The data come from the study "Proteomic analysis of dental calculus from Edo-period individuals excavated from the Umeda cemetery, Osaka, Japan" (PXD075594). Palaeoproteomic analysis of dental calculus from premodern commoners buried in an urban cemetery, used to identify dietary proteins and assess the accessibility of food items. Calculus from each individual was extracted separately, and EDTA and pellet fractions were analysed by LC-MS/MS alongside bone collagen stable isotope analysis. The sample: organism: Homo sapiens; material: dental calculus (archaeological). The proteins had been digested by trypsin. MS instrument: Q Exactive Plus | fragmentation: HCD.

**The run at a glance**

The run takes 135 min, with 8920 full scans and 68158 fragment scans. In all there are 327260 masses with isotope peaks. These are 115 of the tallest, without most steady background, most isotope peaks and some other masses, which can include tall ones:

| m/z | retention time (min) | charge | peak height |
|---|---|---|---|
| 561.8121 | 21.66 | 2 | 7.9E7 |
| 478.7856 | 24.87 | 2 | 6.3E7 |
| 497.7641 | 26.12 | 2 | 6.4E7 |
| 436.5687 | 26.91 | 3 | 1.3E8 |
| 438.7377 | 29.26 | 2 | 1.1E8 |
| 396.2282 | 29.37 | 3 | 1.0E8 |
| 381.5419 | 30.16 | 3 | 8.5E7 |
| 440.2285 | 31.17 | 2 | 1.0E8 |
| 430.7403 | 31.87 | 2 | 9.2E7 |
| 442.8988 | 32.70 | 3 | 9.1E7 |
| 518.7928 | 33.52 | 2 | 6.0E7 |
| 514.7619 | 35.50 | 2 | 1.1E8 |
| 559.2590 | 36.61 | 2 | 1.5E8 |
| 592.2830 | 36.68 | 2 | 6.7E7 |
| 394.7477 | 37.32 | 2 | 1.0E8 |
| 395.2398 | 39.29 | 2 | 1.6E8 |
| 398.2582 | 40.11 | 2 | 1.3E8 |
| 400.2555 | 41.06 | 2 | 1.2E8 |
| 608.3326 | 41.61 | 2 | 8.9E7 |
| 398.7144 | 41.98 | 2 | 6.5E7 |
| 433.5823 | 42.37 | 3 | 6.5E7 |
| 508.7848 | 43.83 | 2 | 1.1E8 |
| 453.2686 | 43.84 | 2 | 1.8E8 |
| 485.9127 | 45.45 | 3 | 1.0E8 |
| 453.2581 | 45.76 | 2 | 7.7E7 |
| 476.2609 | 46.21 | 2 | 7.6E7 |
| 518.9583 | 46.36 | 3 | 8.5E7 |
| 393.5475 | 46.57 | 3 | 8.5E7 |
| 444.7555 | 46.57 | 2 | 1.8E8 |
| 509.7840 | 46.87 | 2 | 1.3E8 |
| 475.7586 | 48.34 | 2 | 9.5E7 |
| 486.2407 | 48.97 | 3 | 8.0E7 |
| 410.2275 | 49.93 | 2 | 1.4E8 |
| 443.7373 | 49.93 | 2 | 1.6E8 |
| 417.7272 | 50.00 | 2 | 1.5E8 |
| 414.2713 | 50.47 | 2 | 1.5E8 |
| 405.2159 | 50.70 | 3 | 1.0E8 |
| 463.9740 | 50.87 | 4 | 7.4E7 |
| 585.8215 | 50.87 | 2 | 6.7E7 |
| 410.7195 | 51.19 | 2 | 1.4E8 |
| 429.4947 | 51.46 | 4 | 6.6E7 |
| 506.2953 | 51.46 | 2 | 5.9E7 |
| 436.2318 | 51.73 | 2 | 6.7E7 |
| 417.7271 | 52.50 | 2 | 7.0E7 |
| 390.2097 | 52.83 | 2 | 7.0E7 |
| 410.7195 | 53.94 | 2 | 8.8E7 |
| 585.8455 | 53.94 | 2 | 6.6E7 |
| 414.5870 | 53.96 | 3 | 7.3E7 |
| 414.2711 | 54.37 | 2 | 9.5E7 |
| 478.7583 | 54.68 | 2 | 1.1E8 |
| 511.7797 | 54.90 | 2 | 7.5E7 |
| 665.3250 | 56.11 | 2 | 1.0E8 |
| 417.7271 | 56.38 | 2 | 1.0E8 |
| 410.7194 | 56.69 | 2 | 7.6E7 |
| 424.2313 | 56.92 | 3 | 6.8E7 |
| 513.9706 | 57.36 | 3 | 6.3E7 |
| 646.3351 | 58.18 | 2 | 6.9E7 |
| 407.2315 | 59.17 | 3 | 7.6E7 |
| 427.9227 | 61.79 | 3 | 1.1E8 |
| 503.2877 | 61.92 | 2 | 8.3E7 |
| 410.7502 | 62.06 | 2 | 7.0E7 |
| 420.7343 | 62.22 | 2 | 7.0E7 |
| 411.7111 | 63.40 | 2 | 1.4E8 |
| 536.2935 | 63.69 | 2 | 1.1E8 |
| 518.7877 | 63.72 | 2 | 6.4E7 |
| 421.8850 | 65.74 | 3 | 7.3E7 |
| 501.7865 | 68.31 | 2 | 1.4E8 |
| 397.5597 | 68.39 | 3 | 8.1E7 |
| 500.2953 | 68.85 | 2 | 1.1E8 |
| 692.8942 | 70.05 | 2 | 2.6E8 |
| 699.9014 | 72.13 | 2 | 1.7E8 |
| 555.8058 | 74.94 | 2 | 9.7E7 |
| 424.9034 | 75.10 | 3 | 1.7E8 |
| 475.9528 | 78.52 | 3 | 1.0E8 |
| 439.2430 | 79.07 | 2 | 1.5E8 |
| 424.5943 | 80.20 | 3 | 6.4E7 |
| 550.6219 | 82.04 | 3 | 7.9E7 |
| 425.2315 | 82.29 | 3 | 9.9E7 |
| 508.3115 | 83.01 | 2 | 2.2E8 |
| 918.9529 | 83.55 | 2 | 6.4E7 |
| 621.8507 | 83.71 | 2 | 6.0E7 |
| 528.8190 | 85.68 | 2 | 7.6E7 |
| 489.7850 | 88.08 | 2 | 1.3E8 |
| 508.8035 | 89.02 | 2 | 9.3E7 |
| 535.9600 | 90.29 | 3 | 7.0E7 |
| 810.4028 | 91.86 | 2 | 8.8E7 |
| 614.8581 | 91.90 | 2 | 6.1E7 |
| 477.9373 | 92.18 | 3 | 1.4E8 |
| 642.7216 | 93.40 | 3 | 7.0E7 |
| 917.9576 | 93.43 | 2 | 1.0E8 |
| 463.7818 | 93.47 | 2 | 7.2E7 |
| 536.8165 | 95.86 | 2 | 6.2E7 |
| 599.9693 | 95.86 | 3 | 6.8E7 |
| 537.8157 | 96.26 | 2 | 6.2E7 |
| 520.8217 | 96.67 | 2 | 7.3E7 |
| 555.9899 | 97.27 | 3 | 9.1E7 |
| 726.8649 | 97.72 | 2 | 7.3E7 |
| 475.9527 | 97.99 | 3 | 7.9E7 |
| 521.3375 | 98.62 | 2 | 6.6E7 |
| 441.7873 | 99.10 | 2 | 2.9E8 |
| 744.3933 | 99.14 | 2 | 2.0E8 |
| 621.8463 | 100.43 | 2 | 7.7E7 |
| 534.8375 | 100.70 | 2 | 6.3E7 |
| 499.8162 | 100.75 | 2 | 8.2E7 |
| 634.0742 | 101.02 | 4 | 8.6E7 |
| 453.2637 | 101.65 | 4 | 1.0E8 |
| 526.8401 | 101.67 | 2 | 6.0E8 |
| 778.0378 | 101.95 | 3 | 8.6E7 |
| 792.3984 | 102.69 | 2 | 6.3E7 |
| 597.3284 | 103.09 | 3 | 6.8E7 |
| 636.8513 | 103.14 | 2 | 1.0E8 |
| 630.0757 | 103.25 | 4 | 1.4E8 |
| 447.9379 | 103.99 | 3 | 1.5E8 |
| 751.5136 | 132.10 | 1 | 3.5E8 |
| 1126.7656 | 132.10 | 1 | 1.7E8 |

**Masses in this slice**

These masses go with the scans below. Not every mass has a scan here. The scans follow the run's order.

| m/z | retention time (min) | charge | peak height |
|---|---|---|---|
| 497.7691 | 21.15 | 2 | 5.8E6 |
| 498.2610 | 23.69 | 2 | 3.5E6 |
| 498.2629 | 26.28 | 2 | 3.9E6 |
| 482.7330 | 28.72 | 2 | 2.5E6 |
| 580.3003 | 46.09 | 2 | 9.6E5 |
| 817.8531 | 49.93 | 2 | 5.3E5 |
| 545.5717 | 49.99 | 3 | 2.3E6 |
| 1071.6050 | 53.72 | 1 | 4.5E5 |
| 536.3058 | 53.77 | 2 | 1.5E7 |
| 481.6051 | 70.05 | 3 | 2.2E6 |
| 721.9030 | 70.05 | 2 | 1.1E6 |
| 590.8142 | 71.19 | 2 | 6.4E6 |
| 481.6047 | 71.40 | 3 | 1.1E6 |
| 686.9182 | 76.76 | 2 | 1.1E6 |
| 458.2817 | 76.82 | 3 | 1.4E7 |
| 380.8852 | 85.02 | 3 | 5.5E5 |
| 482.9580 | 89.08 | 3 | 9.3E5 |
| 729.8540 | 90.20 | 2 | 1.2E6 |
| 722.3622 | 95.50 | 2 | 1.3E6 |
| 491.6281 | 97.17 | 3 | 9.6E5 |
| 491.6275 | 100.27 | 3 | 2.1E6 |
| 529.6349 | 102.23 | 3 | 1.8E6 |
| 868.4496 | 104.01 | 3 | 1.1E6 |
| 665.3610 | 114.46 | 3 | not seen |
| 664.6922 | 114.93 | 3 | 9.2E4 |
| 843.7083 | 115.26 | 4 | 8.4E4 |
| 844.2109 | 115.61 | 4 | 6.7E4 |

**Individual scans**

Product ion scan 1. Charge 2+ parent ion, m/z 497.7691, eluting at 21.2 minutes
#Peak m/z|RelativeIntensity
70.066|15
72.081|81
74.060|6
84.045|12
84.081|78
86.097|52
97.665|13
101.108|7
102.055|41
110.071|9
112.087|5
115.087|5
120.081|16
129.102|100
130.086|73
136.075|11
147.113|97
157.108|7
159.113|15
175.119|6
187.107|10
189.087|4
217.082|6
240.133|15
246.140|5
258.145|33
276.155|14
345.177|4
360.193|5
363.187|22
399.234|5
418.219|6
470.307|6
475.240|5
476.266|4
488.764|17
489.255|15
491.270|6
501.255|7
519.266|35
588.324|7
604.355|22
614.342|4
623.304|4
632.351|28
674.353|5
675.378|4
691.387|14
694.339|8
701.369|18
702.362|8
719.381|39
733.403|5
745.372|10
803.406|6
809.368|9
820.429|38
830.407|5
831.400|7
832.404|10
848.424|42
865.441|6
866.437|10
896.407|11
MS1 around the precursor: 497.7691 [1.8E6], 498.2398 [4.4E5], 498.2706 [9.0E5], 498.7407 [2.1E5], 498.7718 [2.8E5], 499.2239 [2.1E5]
Peak annotations: 147.113 y1 +K | 276.155 y2 +E | 363.187 y3 +S | 476.266 y4 +L | 418.219 b3 +RFN | 519.266 b4 +T | 632.351 b5 +L | 719.381 b6 +S | 360.193 b6++ | 848.424 b7 +E | 129.102 y1-H2O | 130.086 y1-NH3 | 258.145 y2-H2O | 345.177 y3-H2O | 501.255 b4-H2O | 614.342 b5-H2O | 701.369 b6-H2O | 702.362 b6-NH3 | 830.407 b7-H2O | 831.400 b7-NH3 | 491.270 a4 | 604.355 a5 | 691.387 a6 | 820.429 a7 | 488.764 prec-H2O++ | 489.255 prec-NH3++ | 189.087 SE-CO internal | 217.082 SE internal | 74.060 T immonium | 84.045 E-H2O immonium | 84.081 K-NH3 immonium | 86.097 L/I immonium | 101.108 K immonium | 102.055 E immonium | 112.087 R-NH3 immonium | 120.081 F immonium
Match: RFNTLSEK (confidence 0.99)
Likely interfering peptide: VSDADTM[Oxidation]LK (2+), giving 187.107 b2 | 623.304 y5 | 694.339 y6 | 809.368 y7 | 896.407 y8

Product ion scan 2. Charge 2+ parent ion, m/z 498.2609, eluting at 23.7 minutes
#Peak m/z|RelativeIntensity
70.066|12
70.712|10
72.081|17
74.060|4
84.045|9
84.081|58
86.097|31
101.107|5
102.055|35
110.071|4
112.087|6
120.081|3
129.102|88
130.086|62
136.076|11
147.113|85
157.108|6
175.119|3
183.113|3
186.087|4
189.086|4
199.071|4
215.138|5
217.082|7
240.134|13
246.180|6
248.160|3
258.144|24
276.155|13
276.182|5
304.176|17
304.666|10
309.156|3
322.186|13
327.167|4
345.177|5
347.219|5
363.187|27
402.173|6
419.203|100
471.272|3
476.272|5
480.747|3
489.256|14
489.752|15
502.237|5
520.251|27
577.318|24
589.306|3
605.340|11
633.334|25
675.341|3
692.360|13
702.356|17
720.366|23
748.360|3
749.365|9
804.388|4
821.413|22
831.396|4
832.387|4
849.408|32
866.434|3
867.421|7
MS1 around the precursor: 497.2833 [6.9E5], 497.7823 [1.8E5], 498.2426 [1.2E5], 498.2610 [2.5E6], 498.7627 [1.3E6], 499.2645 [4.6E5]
Compared with scan 1, the neutral mass is about 0.98 Da heavier. Shared peaks include scan 1's y1, y2, y3 and y4. Moved by the same mass: that scan's b3 to 419.203, b4 to 520.251, b5 to 633.334, b6 to 720.366, b7 to 849.408.
Peak annotations: 147.113 y1 +K | 276.155 y2 +E | 363.187 y3 +S | 476.272 y4 +L | 577.318 y5 +T | 304.176 b2 +RF | 419.203 b3 +N[Deamidated] | 520.251 b4 +T | 633.334 b5 +L | 720.366 b6 +S | 849.408 b7 +E | 129.102 y1-H2O | 130.086 y1-NH3 | 258.144 y2-H2O | 345.177 y3-H2O | 402.173 b3-NH3 | 502.237 b4-H2O | 702.356 b6-H2O | 831.396 b7-H2O | 832.387 b7-NH3 | 276.182 a2 | 605.340 a5 | 821.413 a7 | 489.256 prec-H2O++ | 489.752 prec-NH3++ | 189.086 N[Deamidated]T-CO internal | 199.071 N[Deamidated]T-H2O internal | 215.138 TL internal | 217.082 N[Deamidated]T internal | 74.060 T immonium | 84.045 E-H2O immonium | 84.081 K-NH3 immonium | 86.097 L/I immonium | 101.107 K immonium | 102.055 E immonium | 112.087 R-NH3 immonium | 120.081 F immonium
Match: RFN[Deamidated]TLSEK (confidence 0.99)

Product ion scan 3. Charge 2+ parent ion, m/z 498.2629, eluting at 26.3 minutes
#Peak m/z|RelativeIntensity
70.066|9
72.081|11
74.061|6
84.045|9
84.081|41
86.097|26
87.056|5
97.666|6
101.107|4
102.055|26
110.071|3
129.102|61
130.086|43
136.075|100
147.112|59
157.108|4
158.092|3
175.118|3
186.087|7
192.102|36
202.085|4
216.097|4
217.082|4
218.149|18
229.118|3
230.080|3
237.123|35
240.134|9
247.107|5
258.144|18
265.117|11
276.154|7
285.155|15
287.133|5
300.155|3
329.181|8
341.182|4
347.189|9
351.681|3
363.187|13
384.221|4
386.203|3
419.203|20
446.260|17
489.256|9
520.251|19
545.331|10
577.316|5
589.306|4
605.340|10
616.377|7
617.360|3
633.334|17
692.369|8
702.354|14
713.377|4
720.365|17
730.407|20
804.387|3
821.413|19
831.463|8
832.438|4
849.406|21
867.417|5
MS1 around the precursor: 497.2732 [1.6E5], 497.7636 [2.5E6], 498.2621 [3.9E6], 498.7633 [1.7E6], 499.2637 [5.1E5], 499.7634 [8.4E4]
The same precursor as scan 2, but 3 min later. Shared peaks include scan 2's b4, b5, b6, b7, y1, y2, y3 and y5.
Peak annotations: 147.112 y1 +K | 276.154 y2 +E | 363.187 y3 +S | 577.316 y5 +TL | 419.203 b3 +RFN[Deamidated] | 520.251 b4 +T | 633.334 b5 +L | 720.365 b6 +S | 849.406 b7 +E | 129.102 y1-H2O | 130.086 y1-NH3 | 258.144 y2-H2O | 702.354 b6-H2O | 351.681 b6-H2O++ | 605.340 a5 | 692.369 a6 | 821.413 a7 | 489.256 prec-H2O++ | 74.061 T immonium | 84.045 E-H2O immonium | 84.081 K-NH3 immonium | 86.097 L/I immonium | 101.107 K immonium | 102.055 E immonium
Match: RFN[Deamidated]TLSEK (confidence 0.98)

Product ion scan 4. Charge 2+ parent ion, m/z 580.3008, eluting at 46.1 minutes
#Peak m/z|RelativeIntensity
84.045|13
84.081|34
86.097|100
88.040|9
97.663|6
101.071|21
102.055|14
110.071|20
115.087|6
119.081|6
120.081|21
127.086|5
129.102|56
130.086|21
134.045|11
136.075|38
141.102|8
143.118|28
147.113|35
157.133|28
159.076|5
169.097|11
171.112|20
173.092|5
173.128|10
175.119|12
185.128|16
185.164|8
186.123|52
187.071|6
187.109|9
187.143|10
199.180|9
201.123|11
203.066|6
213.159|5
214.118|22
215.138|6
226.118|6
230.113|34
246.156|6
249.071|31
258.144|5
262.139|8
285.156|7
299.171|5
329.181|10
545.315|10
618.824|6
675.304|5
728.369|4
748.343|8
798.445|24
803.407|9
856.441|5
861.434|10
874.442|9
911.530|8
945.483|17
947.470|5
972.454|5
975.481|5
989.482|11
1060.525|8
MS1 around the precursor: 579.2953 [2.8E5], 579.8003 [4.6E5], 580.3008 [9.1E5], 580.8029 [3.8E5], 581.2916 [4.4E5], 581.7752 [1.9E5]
Peak annotations: 147.113 y1 +K | 545.315 y5 | 803.407 y8 +GSN | 874.442 y9 +A | 945.483 y10 +A | 214.118 b2 +NV | 285.156 b3 +A | 129.102 y1-H2O | 130.086 y1-NH3 | 728.369 y7-H2O | 856.441 y9-H2O | 186.123 a2 | 299.171 VAAG internal | 84.081 K-NH3 immonium | 86.097 L/I immonium
Match: NVAAGSNPMGIK picked at isotope +1 (confidence 0.80); else none of these (confidence 0.20)

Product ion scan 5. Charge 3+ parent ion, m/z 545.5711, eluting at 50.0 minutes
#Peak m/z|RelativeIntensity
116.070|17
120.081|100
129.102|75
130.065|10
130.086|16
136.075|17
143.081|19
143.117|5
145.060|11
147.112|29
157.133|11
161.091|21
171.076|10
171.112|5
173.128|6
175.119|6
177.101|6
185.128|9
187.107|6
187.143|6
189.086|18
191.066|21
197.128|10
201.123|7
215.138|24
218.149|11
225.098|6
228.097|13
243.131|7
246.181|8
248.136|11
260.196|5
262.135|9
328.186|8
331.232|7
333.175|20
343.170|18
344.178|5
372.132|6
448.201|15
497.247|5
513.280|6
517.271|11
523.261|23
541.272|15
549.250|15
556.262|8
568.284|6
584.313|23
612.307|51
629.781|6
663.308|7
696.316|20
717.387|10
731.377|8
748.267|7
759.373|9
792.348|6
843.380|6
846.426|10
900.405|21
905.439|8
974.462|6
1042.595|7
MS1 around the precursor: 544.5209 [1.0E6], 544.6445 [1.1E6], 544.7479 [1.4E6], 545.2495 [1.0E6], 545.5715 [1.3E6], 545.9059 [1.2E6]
Peak annotations: 191.066 y2 +DG | 748.267 y6 | 343.170 b3 +RGE | 541.272 b5 +PT | 612.307 b6 +A | 759.373 b7 +F | 974.462 b9 +QS | 556.262 b10++ +H | 629.781 b11++ +M[Oxidation] | 523.261 b5-H2O | 262.135 b5-H2O++ | 584.313 a6 | 731.377 a7 | 372.132 SHM[Oxidation] internal | 120.081 F immonium
Match: RGEPTAFQSHM[Oxidation]WDG (confidence 0.99)

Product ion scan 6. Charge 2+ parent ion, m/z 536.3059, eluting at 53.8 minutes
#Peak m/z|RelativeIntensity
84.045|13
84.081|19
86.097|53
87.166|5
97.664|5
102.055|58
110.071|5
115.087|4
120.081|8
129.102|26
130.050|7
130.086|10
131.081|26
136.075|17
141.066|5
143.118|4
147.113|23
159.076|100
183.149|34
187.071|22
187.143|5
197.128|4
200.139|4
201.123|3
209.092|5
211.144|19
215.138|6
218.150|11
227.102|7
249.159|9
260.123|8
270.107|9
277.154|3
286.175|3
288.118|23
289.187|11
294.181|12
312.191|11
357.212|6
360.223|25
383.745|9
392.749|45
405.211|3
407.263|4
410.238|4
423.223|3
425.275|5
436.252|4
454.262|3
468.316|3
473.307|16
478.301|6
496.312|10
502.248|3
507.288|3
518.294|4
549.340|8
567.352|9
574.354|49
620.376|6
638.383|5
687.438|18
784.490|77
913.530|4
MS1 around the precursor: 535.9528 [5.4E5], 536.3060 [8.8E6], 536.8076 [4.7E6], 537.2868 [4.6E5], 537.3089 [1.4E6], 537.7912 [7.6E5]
Peak annotations: 147.113 y1 +K | 218.150 y2 +A | 289.187 y3 +A | 360.223 y4 +A | 473.307 y5 +I | 574.354 y6 +T | 687.438 y7 +L | 784.490 y8 +P | 392.749 y8++ | 913.530 y9 +E | 159.076 b2 +TG | 288.118 b3 +E | 129.102 y1-H2O | 130.086 y1-NH3 | 200.139 y2-H2O | 201.123 y2-NH3 | 383.745 y8-H2O++ | 141.066 b2-H2O | 270.107 b3-H2O | 131.081 a2 | 260.123 a3 | 183.149 PL-CO internal | 187.071 GE internal | 187.143 LT-CO internal | 197.128 LT-H2O internal | 209.092 EP-H2O internal | 211.144 PL internal | 215.138 LT internal | 227.102 EP internal | 286.175 TIA internal | 294.181 PLT-H2O internal | 312.191 PLT internal | 357.212 TIAA internal | 425.275 PLTI internal | 496.312 PLTIA internal | 567.352 PLTIAA internal | 84.045 E-H2O immonium | 84.081 K-NH3 immonium | 86.097 L/I immonium | 102.055 E immonium
Match: TGEPLTIAAAK (confidence 0.99)

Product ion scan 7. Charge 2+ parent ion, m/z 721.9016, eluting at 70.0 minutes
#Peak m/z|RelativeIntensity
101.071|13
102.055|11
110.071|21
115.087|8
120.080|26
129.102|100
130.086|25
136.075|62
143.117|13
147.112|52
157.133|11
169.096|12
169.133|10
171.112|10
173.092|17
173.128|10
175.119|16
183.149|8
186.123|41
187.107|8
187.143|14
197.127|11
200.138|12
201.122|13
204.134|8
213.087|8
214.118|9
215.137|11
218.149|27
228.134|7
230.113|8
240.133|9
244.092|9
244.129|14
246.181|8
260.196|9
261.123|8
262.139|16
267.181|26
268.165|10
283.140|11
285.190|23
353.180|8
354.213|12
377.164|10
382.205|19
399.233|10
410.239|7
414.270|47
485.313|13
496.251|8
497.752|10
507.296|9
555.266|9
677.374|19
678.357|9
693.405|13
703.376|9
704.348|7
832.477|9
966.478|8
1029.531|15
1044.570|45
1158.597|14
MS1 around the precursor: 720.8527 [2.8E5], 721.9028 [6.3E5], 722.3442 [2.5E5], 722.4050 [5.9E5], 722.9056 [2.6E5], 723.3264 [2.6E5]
Peak annotations: 147.112 y1 +K | 218.149 y2 +A | 414.270 y4 +PV | 1044.570 y10 | 186.123 b2 +GK | 285.190 b3 +V | 399.233 b4 +N | 1029.531 b10 | 129.102 y1-H2O | 130.086 y1-NH3 | 200.138 y2-H2O | 201.122 y2-NH3 | 169.096 b2-NH3 | 267.181 b3-H2O | 268.165 b3-NH3 | 382.205 b4-NH3 | 143.117 VA-CO internal | 169.133 PV-CO internal | 171.112 VA internal | 197.127 PV internal | 213.087 PD internal | 214.118 VN internal | 120.080 F immonium
Match: GKVNPDFSLAPVAK (confidence 0.99)

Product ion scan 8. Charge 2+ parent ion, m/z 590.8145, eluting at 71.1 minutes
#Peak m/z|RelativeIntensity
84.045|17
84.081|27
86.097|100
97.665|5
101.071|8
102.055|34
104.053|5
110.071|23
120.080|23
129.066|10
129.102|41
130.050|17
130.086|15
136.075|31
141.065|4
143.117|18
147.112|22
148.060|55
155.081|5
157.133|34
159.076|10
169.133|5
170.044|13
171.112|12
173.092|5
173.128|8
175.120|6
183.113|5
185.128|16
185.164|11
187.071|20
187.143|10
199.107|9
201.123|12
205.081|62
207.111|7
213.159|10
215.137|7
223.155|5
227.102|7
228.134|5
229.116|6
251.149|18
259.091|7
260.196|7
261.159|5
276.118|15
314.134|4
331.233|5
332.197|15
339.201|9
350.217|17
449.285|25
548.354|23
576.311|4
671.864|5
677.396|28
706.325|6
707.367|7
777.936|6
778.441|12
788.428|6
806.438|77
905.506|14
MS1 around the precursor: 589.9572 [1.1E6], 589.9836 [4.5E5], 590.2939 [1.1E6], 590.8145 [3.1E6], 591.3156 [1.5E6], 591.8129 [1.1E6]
Peak annotations: 148.060 y1 +E | 205.081 y2 +G | 276.118 y3 +A | 251.149 b2 +HL | 350.217 b3 +V | 449.285 b4 +V | 548.354 b5 +V | 677.396 b6 +E | 339.201 b6++ | 806.438 b7 +E | 905.506 b8 +V | 130.050 y1-H2O | 187.071 y2-H2O | 788.428 b7-H2O | 223.155 a2 | 778.441 a7 | 101.071 AG-CO internal | 129.066 AG internal | 143.117 VA-CO internal | 171.112 VA internal | 185.164 LV-CO internal | 201.123 VE-CO internal | 213.159 LV internal | 228.134 VAG internal | 229.116 VE internal | 259.091 EE internal | 84.045 E-H2O immonium | 86.097 L/I immonium | 102.055 E immonium | 110.071 H immonium
Match: HLVVVEEVAGE (confidence 0.99)

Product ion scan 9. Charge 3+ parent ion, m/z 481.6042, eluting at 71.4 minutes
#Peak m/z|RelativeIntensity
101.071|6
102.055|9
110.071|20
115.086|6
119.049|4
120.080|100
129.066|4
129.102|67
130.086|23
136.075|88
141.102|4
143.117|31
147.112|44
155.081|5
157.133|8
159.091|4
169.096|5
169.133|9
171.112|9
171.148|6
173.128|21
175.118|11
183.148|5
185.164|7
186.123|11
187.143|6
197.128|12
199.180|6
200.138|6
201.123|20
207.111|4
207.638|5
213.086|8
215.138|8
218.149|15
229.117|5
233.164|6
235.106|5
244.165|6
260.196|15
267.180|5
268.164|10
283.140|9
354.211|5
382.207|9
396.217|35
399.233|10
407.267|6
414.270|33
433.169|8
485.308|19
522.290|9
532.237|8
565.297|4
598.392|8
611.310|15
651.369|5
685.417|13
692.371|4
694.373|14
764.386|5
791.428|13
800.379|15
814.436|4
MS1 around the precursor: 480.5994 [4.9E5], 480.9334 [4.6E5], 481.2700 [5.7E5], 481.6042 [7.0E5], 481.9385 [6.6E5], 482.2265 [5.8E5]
Same neutral mass as scan 7, at another charge. The peaks in common include scan 7's b2, b4, y1, y2 and y4.
Peak annotations: 147.112 y1 +K | 218.149 y2 +A | 414.270 y4 +PV | 207.638 y4++ | 485.308 y5 +A | 598.392 y6 +L | 685.417 y7 +S | 186.123 b2 +GK | 399.233 b4 +VN | 611.310 b6 +PD | 129.102 y1-H2O | 130.086 y1-NH3 | 200.138 y2-H2O | 201.123 y2-NH3 | 169.096 b2-NH3 | 267.180 b3-H2O | 268.164 b3-NH3 | 382.207 b4-NH3 | 120.080 F immonium
Match: GKVNPDFSLAPVAK (confidence 0.99)

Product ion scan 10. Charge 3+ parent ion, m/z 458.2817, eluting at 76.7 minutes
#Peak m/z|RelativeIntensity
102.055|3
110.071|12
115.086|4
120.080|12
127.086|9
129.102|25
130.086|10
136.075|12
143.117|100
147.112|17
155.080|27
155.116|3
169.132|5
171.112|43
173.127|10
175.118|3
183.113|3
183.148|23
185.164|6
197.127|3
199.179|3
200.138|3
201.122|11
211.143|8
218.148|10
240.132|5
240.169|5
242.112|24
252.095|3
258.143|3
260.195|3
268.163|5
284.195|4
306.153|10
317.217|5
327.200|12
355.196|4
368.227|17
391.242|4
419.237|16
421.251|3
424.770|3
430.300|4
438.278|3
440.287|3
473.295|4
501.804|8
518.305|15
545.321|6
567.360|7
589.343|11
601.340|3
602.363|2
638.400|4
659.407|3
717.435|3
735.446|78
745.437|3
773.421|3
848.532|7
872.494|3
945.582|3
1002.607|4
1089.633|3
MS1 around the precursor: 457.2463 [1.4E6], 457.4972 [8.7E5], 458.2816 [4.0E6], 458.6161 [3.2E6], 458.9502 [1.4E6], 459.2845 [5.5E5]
Peak annotations: 147.112 y1 +K | 218.148 y2 +A | 317.217 y3 +V | 430.300 y4 +I | 567.360 y5 +H | 638.400 y6 +A | 368.227 y7++ +P | 848.532 y8 +L | 424.770 y8++ | 945.582 y9 +P | 473.295 y9++ | 1002.607 y10 +G | 501.804 y10++ | 1089.633 y11 +S | 545.321 y11++ | 171.112 b2 +AV | 284.195 b3 +L | 129.102 y1-H2O | 130.086 y1-NH3 | 200.138 y2-H2O | 201.122 y2-NH3 | 143.117 a2 | 127.086 GP-CO internal | 155.080 GP internal | 183.148 PL-CO internal | 211.143 PL internal | 240.132 LSG-H2O internal | 242.112 SGP internal | 258.143 LSG internal | 268.163 GPL internal | 306.153 PAH internal | 355.196 LSGP internal | 419.237 LPAH internal | 421.251 AHIV internal | 518.305 PAHIV internal | 589.343 PAHIVA internal | 110.071 H immonium
Match: AVLSGPLPAHIVAK (confidence 0.99)

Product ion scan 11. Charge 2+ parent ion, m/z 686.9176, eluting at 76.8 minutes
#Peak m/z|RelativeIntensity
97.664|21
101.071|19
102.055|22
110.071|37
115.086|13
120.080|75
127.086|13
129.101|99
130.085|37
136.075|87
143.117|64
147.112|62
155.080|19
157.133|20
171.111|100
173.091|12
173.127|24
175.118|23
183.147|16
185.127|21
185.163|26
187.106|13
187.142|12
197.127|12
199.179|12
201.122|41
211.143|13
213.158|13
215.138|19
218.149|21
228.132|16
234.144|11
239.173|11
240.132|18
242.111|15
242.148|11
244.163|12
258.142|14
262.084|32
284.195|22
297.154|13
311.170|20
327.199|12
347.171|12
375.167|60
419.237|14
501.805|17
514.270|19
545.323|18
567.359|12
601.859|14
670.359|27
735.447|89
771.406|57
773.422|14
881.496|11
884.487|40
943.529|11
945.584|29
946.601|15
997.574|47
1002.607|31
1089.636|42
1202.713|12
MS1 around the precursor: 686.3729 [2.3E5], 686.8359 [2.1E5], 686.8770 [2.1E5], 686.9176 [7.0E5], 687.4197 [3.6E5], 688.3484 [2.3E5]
The same neutral mass as scan 10, in a different charge state and at about the same time. Shared peaks include scan 10's y1, y2, y5, y9, y10, y10++, y11 and y11++.
Peak annotations: 147.112 y1 +K | 218.149 y2 +A | 567.359 y5 +HIV | 945.584 y9 | 1002.607 y10 +G | 501.805 y10++ | 1089.636 y11 +S | 545.323 y11++ | 1202.713 y12 +L | 601.859 y12++ | 171.111 b2 +AV | 284.195 b3 +L | 943.529 b10 | 129.101 y1-H2O | 130.085 y1-NH3 | 201.122 y2-NH3 | 143.117 a2 | 240.132 LSG-H2O internal | 242.111 SGP internal | 258.142 LSG internal | 419.237 LPAH internal | 110.071 H immonium
Match: AVLSGPLPAHIVAK (confidence 0.99)

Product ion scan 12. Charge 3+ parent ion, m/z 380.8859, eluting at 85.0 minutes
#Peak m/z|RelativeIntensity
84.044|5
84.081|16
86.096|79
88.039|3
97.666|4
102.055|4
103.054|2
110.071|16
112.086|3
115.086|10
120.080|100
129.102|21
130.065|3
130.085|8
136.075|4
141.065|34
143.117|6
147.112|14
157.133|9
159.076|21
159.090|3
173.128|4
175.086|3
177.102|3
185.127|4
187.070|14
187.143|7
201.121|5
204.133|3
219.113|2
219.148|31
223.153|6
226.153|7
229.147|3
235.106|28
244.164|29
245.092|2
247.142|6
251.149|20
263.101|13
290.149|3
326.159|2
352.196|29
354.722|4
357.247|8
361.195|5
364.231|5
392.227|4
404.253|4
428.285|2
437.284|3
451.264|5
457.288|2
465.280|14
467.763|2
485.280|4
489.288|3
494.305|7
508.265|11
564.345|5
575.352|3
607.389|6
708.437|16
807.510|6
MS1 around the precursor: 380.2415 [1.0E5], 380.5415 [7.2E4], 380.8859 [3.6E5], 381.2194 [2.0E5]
Peak annotations: 147.112 y1 +K | 244.164 y2 +P | 357.247 y3 +L | 494.305 y4 +H | 607.389 y5 +I | 708.437 y6 +T | 354.722 y6++ | 807.510 y7 +V | 404.253 y7++ | 187.070 b2 +AD | 129.102 y1-H2O | 130.085 y1-NH3 | 226.153 y2-H2O | 159.076 a2 | 173.128 VT-CO internal | 201.121 VT internal | 219.148 FV-CO internal | 223.153 IH-CO internal | 235.106 DF-CO internal | 247.142 FV internal | 251.149 IH internal | 263.101 DF internal | 352.196 TIH internal | 364.231 IHL internal | 451.264 VTIH internal | 465.280 TIHL internal | 84.081 K-NH3 immonium | 86.096 L/I immonium | 88.039 D immonium | 110.071 H immonium | 120.080 F immonium
Match: ADFVTIHLPK (confidence 0.99)

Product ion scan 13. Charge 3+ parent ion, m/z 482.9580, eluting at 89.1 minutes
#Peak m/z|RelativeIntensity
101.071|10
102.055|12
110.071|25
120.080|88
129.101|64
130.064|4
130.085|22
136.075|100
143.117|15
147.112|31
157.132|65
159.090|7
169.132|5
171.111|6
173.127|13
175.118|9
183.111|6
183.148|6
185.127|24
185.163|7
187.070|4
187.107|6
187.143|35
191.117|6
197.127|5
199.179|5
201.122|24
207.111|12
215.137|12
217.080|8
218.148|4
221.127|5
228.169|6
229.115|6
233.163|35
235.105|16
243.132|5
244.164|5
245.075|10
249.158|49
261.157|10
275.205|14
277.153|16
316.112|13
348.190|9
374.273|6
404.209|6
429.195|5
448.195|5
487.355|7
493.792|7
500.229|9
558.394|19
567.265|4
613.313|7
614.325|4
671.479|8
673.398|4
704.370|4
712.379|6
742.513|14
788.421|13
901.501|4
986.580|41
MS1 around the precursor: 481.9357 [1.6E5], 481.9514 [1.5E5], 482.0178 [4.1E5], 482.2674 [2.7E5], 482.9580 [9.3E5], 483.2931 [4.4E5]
Peak annotations: 147.112 y1 +K | 275.205 y2 +K | 374.273 y3 +V | 487.355 y4 +L | 558.394 y5 +A | 671.479 y6 +I | 742.513 y7 +A | 986.580 y9 +DE | 493.792 y9++ | 277.153 b2 +LY | 348.190 b3 +A | 129.101 y1-H2O | 130.085 y1-NH3 | 249.158 a2 | 316.112 DEA internal | 429.195 AIDE internal | 102.055 E immonium | 136.075 Y immonium
Match: LYAIDEAIALVKK (confidence 0.99)

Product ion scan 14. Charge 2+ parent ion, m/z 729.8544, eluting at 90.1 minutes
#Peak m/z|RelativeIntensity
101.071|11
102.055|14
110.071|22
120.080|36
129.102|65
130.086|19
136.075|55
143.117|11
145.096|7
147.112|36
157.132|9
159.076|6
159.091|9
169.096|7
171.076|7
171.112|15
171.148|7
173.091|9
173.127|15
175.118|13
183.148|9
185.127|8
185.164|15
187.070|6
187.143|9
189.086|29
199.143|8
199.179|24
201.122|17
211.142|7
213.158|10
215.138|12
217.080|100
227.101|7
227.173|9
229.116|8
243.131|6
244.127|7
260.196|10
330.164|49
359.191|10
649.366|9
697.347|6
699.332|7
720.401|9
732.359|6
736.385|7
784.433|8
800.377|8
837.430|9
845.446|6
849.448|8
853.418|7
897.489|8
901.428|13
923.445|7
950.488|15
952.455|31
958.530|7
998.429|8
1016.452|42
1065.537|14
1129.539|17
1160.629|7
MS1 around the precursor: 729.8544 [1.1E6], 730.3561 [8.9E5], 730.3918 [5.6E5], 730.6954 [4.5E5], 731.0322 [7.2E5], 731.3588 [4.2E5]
Peak annotations: 147.112 y1 +K | 260.196 y2 +L | 699.332 y5 +EM[Oxidation]Y | 800.377 y6 +T | 901.428 y7 +T | 1016.452 y8 +D | 1129.539 y9 +I | 217.080 b2 +SE | 330.164 b3 +L | 129.102 y1-H2O | 130.086 y1-NH3 | 736.385 y6-CH4SO | 837.430 y7-CH4SO | 952.455 y8-CH4SO | 1065.537 y9-CH4SO | 189.086 a2 | 102.055 E immonium | 136.075 Y immonium
Match: SELIDTTEM[Oxidation]YLK (confidence 0.99)

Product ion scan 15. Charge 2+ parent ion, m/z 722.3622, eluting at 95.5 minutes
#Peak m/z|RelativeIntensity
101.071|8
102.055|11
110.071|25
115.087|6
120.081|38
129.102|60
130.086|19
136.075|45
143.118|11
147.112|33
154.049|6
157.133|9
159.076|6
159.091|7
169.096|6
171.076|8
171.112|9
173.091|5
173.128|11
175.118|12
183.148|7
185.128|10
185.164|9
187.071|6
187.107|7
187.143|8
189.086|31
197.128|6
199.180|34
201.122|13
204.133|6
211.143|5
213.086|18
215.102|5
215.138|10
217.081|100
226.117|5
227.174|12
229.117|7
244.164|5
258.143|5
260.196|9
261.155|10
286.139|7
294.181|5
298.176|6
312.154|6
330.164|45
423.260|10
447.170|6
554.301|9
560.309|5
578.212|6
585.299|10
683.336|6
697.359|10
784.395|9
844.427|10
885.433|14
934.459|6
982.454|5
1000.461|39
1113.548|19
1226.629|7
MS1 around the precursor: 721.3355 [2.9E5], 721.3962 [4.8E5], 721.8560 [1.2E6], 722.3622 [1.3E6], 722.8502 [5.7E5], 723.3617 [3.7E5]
Peak annotations: 147.112 y1 +K | 260.196 y2 +L | 423.260 y3 +Y | 554.301 y4 +M | 683.336 y5 +E | 784.395 y6 +T | 885.433 y7 +T | 1000.461 y8 +D | 1113.548 y9 +I | 1226.629 y10 +L | 217.081 b2 +SE | 330.164 b3 +L | 129.102 y1-H2O | 130.086 y1-NH3 | 982.454 y8-H2O | 312.154 b3-H2O | 189.086 a2 | 199.180 LI-CO internal | 201.122 ID-CO internal | 227.174 LI internal | 229.117 ID internal | 447.170 DTTE internal | 102.055 E immonium | 136.075 Y immonium
Match: SELIDTTEMYLK picked at isotope +1 (confidence 0.99)

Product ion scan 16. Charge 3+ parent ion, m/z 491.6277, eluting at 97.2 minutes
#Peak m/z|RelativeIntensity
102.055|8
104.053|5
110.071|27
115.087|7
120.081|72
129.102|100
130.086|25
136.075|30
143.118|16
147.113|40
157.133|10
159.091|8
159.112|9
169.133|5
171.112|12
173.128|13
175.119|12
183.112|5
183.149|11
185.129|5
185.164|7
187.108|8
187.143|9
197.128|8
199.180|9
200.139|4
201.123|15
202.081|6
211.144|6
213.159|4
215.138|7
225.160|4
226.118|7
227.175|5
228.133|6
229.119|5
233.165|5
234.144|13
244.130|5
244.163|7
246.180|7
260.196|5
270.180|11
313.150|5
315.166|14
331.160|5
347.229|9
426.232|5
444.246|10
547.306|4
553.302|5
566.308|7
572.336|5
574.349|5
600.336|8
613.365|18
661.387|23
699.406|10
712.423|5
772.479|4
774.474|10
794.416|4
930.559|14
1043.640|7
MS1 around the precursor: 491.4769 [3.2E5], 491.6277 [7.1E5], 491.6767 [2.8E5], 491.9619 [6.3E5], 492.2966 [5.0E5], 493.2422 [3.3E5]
Peak annotations: 147.113 y1 +K | 234.144 y2 +S | 347.229 y3 +L | 574.349 y5 +NL | 661.387 y6 +S | 774.474 y7 +I | 930.559 y9 +GV | 1043.640 y10 +L | 187.108 b2 +VS | 600.336 b6 | 699.406 b7 +V | 129.102 y1-H2O | 130.086 y1-NH3 | 159.112 a2 | 572.336 a6 | 270.180 LGV internal | 313.150 SDK-H2O internal | 315.166 ISN internal | 331.160 SDK internal | 444.246 SDKL internal
Match: VSDKLGVISNLLSK (confidence 0.99)

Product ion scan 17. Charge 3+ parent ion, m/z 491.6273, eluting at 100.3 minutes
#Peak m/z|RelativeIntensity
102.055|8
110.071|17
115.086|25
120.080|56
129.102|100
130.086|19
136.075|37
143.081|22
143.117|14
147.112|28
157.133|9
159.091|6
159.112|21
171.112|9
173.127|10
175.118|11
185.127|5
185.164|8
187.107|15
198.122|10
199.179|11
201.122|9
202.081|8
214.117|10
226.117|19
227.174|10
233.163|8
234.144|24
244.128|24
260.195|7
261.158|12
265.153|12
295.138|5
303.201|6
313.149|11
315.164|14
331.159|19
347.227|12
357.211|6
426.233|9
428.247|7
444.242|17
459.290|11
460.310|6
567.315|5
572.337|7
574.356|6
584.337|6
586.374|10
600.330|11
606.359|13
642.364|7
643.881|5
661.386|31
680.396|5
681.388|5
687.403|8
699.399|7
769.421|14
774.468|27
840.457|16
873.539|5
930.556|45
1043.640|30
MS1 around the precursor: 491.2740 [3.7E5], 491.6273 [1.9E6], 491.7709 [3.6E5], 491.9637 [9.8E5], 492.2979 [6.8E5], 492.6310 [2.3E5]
Same precursor as scan 16, but 3 min later. The peaks in common include that scan's y1, y2, y3, y5, y6, y7, y9 and y10.
Peak annotations: 147.112 y1 +K | 234.144 y2 +S | 347.227 y3 +L | 460.310 y4 +L | 574.356 y5 +N | 661.386 y6 +S | 774.468 y7 +I | 873.539 y8 +V | 930.556 y9 +G | 1043.640 y10 +L | 586.374 y11++ +K | 643.881 y12++ +D | 687.403 y13++ +S | 187.107 b2 +VS | 600.330 b6 | 699.399 b7 +V | 129.102 y1-H2O | 130.086 y1-NH3 | 681.388 b7-H2O | 159.112 a2 | 572.337 a6 | 313.149 SDK-H2O internal | 315.164 ISN internal | 331.159 SDK internal | 357.211 DKL internal | 428.247 ISNL internal | 444.242 SDKL internal
Match: VSDKLGVISNLLSK (confidence 0.99)

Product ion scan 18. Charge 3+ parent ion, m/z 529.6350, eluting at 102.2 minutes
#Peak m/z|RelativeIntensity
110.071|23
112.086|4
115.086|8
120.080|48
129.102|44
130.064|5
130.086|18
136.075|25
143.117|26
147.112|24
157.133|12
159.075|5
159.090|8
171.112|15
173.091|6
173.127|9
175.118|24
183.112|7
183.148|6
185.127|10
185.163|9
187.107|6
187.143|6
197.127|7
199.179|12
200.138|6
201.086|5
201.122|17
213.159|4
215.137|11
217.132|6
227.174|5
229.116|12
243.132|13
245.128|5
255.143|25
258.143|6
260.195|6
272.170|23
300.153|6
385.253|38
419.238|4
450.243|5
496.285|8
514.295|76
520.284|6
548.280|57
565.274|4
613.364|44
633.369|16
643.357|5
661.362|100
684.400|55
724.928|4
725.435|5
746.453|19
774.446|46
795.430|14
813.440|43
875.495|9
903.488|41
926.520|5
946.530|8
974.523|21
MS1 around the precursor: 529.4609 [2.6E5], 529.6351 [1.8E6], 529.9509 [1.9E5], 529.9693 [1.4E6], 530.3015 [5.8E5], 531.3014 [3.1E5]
Peak annotations: 175.118 y1 +R | 272.170 y2 +P | 385.253 y3 +L | 514.295 y4 +E | 613.364 y5 +V | 684.400 y6 +A | 813.440 y7 +E | 926.520 y8 +L | 419.238 b3 +RVY | 548.280 b4 +E | 661.362 b5 +L | 774.446 b6 +L | 903.488 b7 +E | 974.523 b8 +A | 255.143 y2-NH3 | 496.285 y4-H2O | 795.430 y7-H2O | 120.080 b2-NH3++ | 643.357 b5-H2O | 520.284 a4 | 633.369 a5 | 746.453 a6 | 875.495 a7 | 946.530 a8 | 143.117 AV-CO internal | 171.112 AV internal | 173.091 EA-CO internal | 199.179 LL-CO internal | 201.086 EA internal | 201.122 VE-CO internal | 215.137 EL-CO internal | 227.174 LL internal | 229.116 VE internal | 243.132 EL internal | 300.153 EAV internal | 112.086 R-NH3 immonium | 136.075 Y immonium
Match: RVYELLEAVELPR (confidence 0.99)

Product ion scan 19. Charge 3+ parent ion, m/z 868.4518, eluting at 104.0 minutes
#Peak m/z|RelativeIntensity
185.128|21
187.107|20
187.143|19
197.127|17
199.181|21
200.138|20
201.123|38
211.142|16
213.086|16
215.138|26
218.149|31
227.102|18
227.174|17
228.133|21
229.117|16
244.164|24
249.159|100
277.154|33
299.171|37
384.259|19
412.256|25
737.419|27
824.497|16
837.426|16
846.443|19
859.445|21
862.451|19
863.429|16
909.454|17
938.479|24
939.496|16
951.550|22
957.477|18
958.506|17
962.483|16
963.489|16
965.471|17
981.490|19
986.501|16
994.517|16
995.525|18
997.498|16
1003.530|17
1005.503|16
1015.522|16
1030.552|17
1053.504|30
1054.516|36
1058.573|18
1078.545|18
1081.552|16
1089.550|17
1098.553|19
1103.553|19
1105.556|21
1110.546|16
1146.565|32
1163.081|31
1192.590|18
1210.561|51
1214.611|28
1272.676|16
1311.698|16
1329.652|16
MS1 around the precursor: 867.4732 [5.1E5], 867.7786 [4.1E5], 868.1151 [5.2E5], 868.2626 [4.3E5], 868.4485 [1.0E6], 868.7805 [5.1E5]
Peak annotations: 218.149 y2 +AK | 737.419 y6 | 951.550 y8 +TI | 1272.676 y11 +GTY | 1003.530 y17++ | 1089.550 y19++ +AT | 1163.081 y20++ +F | 277.154 b2 +YI | 1214.611 b10 | 1329.652 b11 +D | 1078.545 b18++ | 1192.590 b20++ +LD | 200.138 y2-H2O | 201.123 y2-NH3 | 994.517 y17-H2O++ | 249.159 a2
Match: YIFATRVSFEDGTYTIYKLDAK picked at isotope +2 (confidence 0.85); else none of these (confidence 0.15)

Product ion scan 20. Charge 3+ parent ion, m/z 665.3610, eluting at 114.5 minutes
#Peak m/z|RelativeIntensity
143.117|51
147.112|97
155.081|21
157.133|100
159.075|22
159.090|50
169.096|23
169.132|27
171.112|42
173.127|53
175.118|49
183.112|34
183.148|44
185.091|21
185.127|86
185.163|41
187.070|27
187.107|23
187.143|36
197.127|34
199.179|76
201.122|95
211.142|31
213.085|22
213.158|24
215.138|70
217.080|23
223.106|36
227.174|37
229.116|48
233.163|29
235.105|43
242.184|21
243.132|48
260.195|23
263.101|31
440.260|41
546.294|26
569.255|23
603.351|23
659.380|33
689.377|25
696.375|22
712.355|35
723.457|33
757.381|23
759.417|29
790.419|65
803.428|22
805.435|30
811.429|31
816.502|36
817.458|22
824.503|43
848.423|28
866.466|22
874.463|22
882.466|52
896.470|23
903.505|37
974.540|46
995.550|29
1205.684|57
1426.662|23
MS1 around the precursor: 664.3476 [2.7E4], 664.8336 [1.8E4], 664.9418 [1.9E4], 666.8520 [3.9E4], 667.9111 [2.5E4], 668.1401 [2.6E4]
Peak annotations: 147.112 y1 +K | 712.355 y6 | 811.429 y7 +V | 882.466 y8 +A | 995.550 y9 +L | 1205.684 y11 +PL | 603.351 y11++ | 696.375 y13++ +DA | 790.419 y15++ +TS | 185.127 b2 +IA | 157.133 a2
Match: IAIDTSDAPLLAVAHDLEK picked at isotope +2 (confidence 0.98)

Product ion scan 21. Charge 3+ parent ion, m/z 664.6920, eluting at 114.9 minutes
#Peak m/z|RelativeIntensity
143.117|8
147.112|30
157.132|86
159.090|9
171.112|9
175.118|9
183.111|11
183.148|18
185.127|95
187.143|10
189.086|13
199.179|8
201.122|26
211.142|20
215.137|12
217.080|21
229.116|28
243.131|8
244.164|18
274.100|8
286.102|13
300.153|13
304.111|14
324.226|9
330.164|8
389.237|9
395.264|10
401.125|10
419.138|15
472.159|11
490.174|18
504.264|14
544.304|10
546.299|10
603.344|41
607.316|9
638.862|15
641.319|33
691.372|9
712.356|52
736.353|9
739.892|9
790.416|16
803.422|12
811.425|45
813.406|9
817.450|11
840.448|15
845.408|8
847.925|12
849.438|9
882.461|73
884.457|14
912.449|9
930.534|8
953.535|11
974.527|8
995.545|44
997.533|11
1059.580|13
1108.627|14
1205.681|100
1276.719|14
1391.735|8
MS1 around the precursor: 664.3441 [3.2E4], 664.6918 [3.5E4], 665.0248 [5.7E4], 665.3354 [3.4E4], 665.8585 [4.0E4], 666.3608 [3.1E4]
Peak annotations: 147.112 y1 +K | 389.237 y3 +LE | 504.264 y4 +D | 641.319 y5 +H | 712.356 y6 +A | 811.425 y7 +V | 882.461 y8 +A | 995.545 y9 +L | 1108.627 y10 +L | 1205.681 y11 +P | 603.344 y11++ | 1276.719 y12 +A | 638.862 y12++ | 1391.735 y13 +D | 739.892 y14++ +S | 790.416 y15++ +T | 847.925 y16++ +D | 185.127 b2 +IA | 546.299 y10-NH3++ | 157.132 a2 | 143.117 AV-CO internal | 171.112 AV internal | 183.148 PL-CO internal | 189.086 TS internal | 201.122 ID-CO internal | 211.142 PL internal | 215.137 LE-CO internal | 217.080 DT internal | 229.116 ID internal | 243.131 LE internal | 274.100 SDA internal | 286.102 DTS-H2O internal | 300.153 AID internal | 304.111 DTS internal | 324.226 PLL internal | 330.164 IDT internal | 395.264 APLL internal | 419.138 DTSD internal
Match: IAIDTSDAPLLAVAHDLEK (confidence 0.99)

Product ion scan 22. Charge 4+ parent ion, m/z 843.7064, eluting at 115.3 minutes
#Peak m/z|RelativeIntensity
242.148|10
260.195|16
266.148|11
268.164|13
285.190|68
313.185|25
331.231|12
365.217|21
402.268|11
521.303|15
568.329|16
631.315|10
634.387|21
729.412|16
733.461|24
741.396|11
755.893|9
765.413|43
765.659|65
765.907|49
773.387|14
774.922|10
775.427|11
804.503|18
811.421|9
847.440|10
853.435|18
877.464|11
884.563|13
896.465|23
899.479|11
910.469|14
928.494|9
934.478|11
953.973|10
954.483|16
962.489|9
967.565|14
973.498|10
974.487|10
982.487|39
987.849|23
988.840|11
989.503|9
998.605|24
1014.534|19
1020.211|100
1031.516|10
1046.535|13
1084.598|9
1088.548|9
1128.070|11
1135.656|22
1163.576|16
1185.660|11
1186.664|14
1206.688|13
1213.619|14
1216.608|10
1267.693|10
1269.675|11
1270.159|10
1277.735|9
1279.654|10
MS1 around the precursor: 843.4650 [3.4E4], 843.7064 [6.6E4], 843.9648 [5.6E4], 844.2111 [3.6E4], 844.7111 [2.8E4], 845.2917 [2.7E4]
Peak annotations: 260.195 y2 +LK | 331.231 y3 +A | 402.268 y4 +A | 884.563 y9 | 998.605 y10 +N | 1135.656 y11 +H | 568.329 y11++ | 1206.688 y12 +A | 1277.735 y13 +A | 774.922 y16++ +AEA | 896.465 y19++ +GAD | 953.973 y20++ +D | 982.487 y21++ +G | 1046.535 y22++ +K | 1128.070 y23++ +Y | 1163.576 y24++ +A | 1269.675 y26++ +LV | 987.849 y31+++ | 1020.211 y32+++ +P | 313.185 b4 | 1279.654 b28++ | 853.435 b28+++ | 285.190 a4 | 242.148 AGL internal | 266.148 PPA internal | 268.164 GLP internal | 365.217 GLPP internal | 521.303 PPAVGV internal | 775.427 y16++ isotope
Match: AAGLPPAVGVLVAYKGDGADAEAAAHNAALQVAALK picked at isotope +1 (confidence 0.99)

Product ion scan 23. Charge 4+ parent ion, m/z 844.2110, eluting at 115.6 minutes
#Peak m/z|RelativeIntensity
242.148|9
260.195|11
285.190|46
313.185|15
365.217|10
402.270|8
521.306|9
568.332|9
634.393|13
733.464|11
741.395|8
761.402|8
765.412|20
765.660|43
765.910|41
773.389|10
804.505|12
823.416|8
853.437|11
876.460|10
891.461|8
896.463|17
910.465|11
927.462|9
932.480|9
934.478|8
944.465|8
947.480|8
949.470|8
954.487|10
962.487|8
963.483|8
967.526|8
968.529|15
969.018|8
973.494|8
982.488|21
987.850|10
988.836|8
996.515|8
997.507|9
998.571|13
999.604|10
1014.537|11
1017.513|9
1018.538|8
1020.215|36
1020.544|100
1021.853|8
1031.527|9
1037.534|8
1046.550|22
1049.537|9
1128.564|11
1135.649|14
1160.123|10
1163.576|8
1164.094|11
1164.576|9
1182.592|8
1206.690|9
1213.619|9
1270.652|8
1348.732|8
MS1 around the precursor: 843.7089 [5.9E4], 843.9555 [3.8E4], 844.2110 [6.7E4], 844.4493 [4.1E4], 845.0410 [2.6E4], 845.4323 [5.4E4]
Peak annotations: 260.195 y2 +LK | 402.270 y4 +AA | 1135.649 y11 | 568.332 y11++ | 1206.690 y12 +A | 896.463 y19++ | 982.488 y21++ +GD | 1046.550 y22++ +K | 1163.576 y24++ +AY | 987.850 y31+++ | 1020.215 y32+++ +P | 313.185 b4 | 853.437 b28+++ | 765.910 y16-H2O++ | 823.416 y17-H2O++ | 973.494 y21-H2O++ | 1037.534 y22-H2O++ | 1270.652 b28-H2O++ | 285.190 a4 | 242.148 AGL internal | 365.217 GLPP internal | 521.306 PPAVGV internal | 1020.544 y32+++ isotope
Match: AAGLPPAVGVLVAYKGDGADAEAAAHNAALQVAALK picked at isotope +3 (confidence 0.90)

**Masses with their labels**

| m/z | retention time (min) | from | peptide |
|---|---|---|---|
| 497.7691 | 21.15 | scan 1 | RFNTLSEK |
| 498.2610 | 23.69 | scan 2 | RFN[Deamidated]TLSEK |
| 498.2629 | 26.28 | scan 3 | RFN[Deamidated]TLSEK |
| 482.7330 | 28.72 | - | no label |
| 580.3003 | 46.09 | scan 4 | NVAAGSNPMGIK picked at isotope +1 (uncertain) |
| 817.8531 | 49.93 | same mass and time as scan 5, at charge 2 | RGEPTAFQSHM[Oxidation]WDG |
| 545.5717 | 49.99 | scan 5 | RGEPTAFQSHM[Oxidation]WDG |
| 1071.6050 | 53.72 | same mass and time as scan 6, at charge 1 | TGEPLTIAAAK |
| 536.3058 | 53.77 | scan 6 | TGEPLTIAAAK |
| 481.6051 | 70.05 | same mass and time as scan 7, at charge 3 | GKVNPDFSLAPVAK |
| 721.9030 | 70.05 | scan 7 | GKVNPDFSLAPVAK |
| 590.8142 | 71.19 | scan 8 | HLVVVEEVAGE |
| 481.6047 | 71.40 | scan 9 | GKVNPDFSLAPVAK |
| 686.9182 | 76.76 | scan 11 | AVLSGPLPAHIVAK |
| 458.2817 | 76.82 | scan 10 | AVLSGPLPAHIVAK |
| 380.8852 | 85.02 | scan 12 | ADFVTIHLPK |
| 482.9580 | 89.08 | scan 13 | LYAIDEAIALVKK |
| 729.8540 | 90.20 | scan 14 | SELIDTTEM[Oxidation]YLK |
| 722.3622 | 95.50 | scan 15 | SELIDTTEMYLK picked at isotope +1 |
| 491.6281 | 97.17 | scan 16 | VSDKLGVISNLLSK |
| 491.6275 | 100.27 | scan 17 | VSDKLGVISNLLSK |
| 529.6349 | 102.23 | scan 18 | RVYELLEAVELPR |
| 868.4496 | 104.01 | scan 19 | YIFATRVSFEDGTYTIYKLDAK picked at isotope +2 |
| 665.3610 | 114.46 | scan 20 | IAIDTSDAPLLAVAHDLEK picked at isotope +2 |
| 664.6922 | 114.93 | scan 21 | IAIDTSDAPLLAVAHDLEK |
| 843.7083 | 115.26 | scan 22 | AAGLPPAVGVLVAYKGDGADAEAAAHNAALQVAALK picked at isotope +1 |
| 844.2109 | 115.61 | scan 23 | AAGLPPAVGVLVAYKGDGADAEAAAHNAALQVAALK picked at isotope +3 |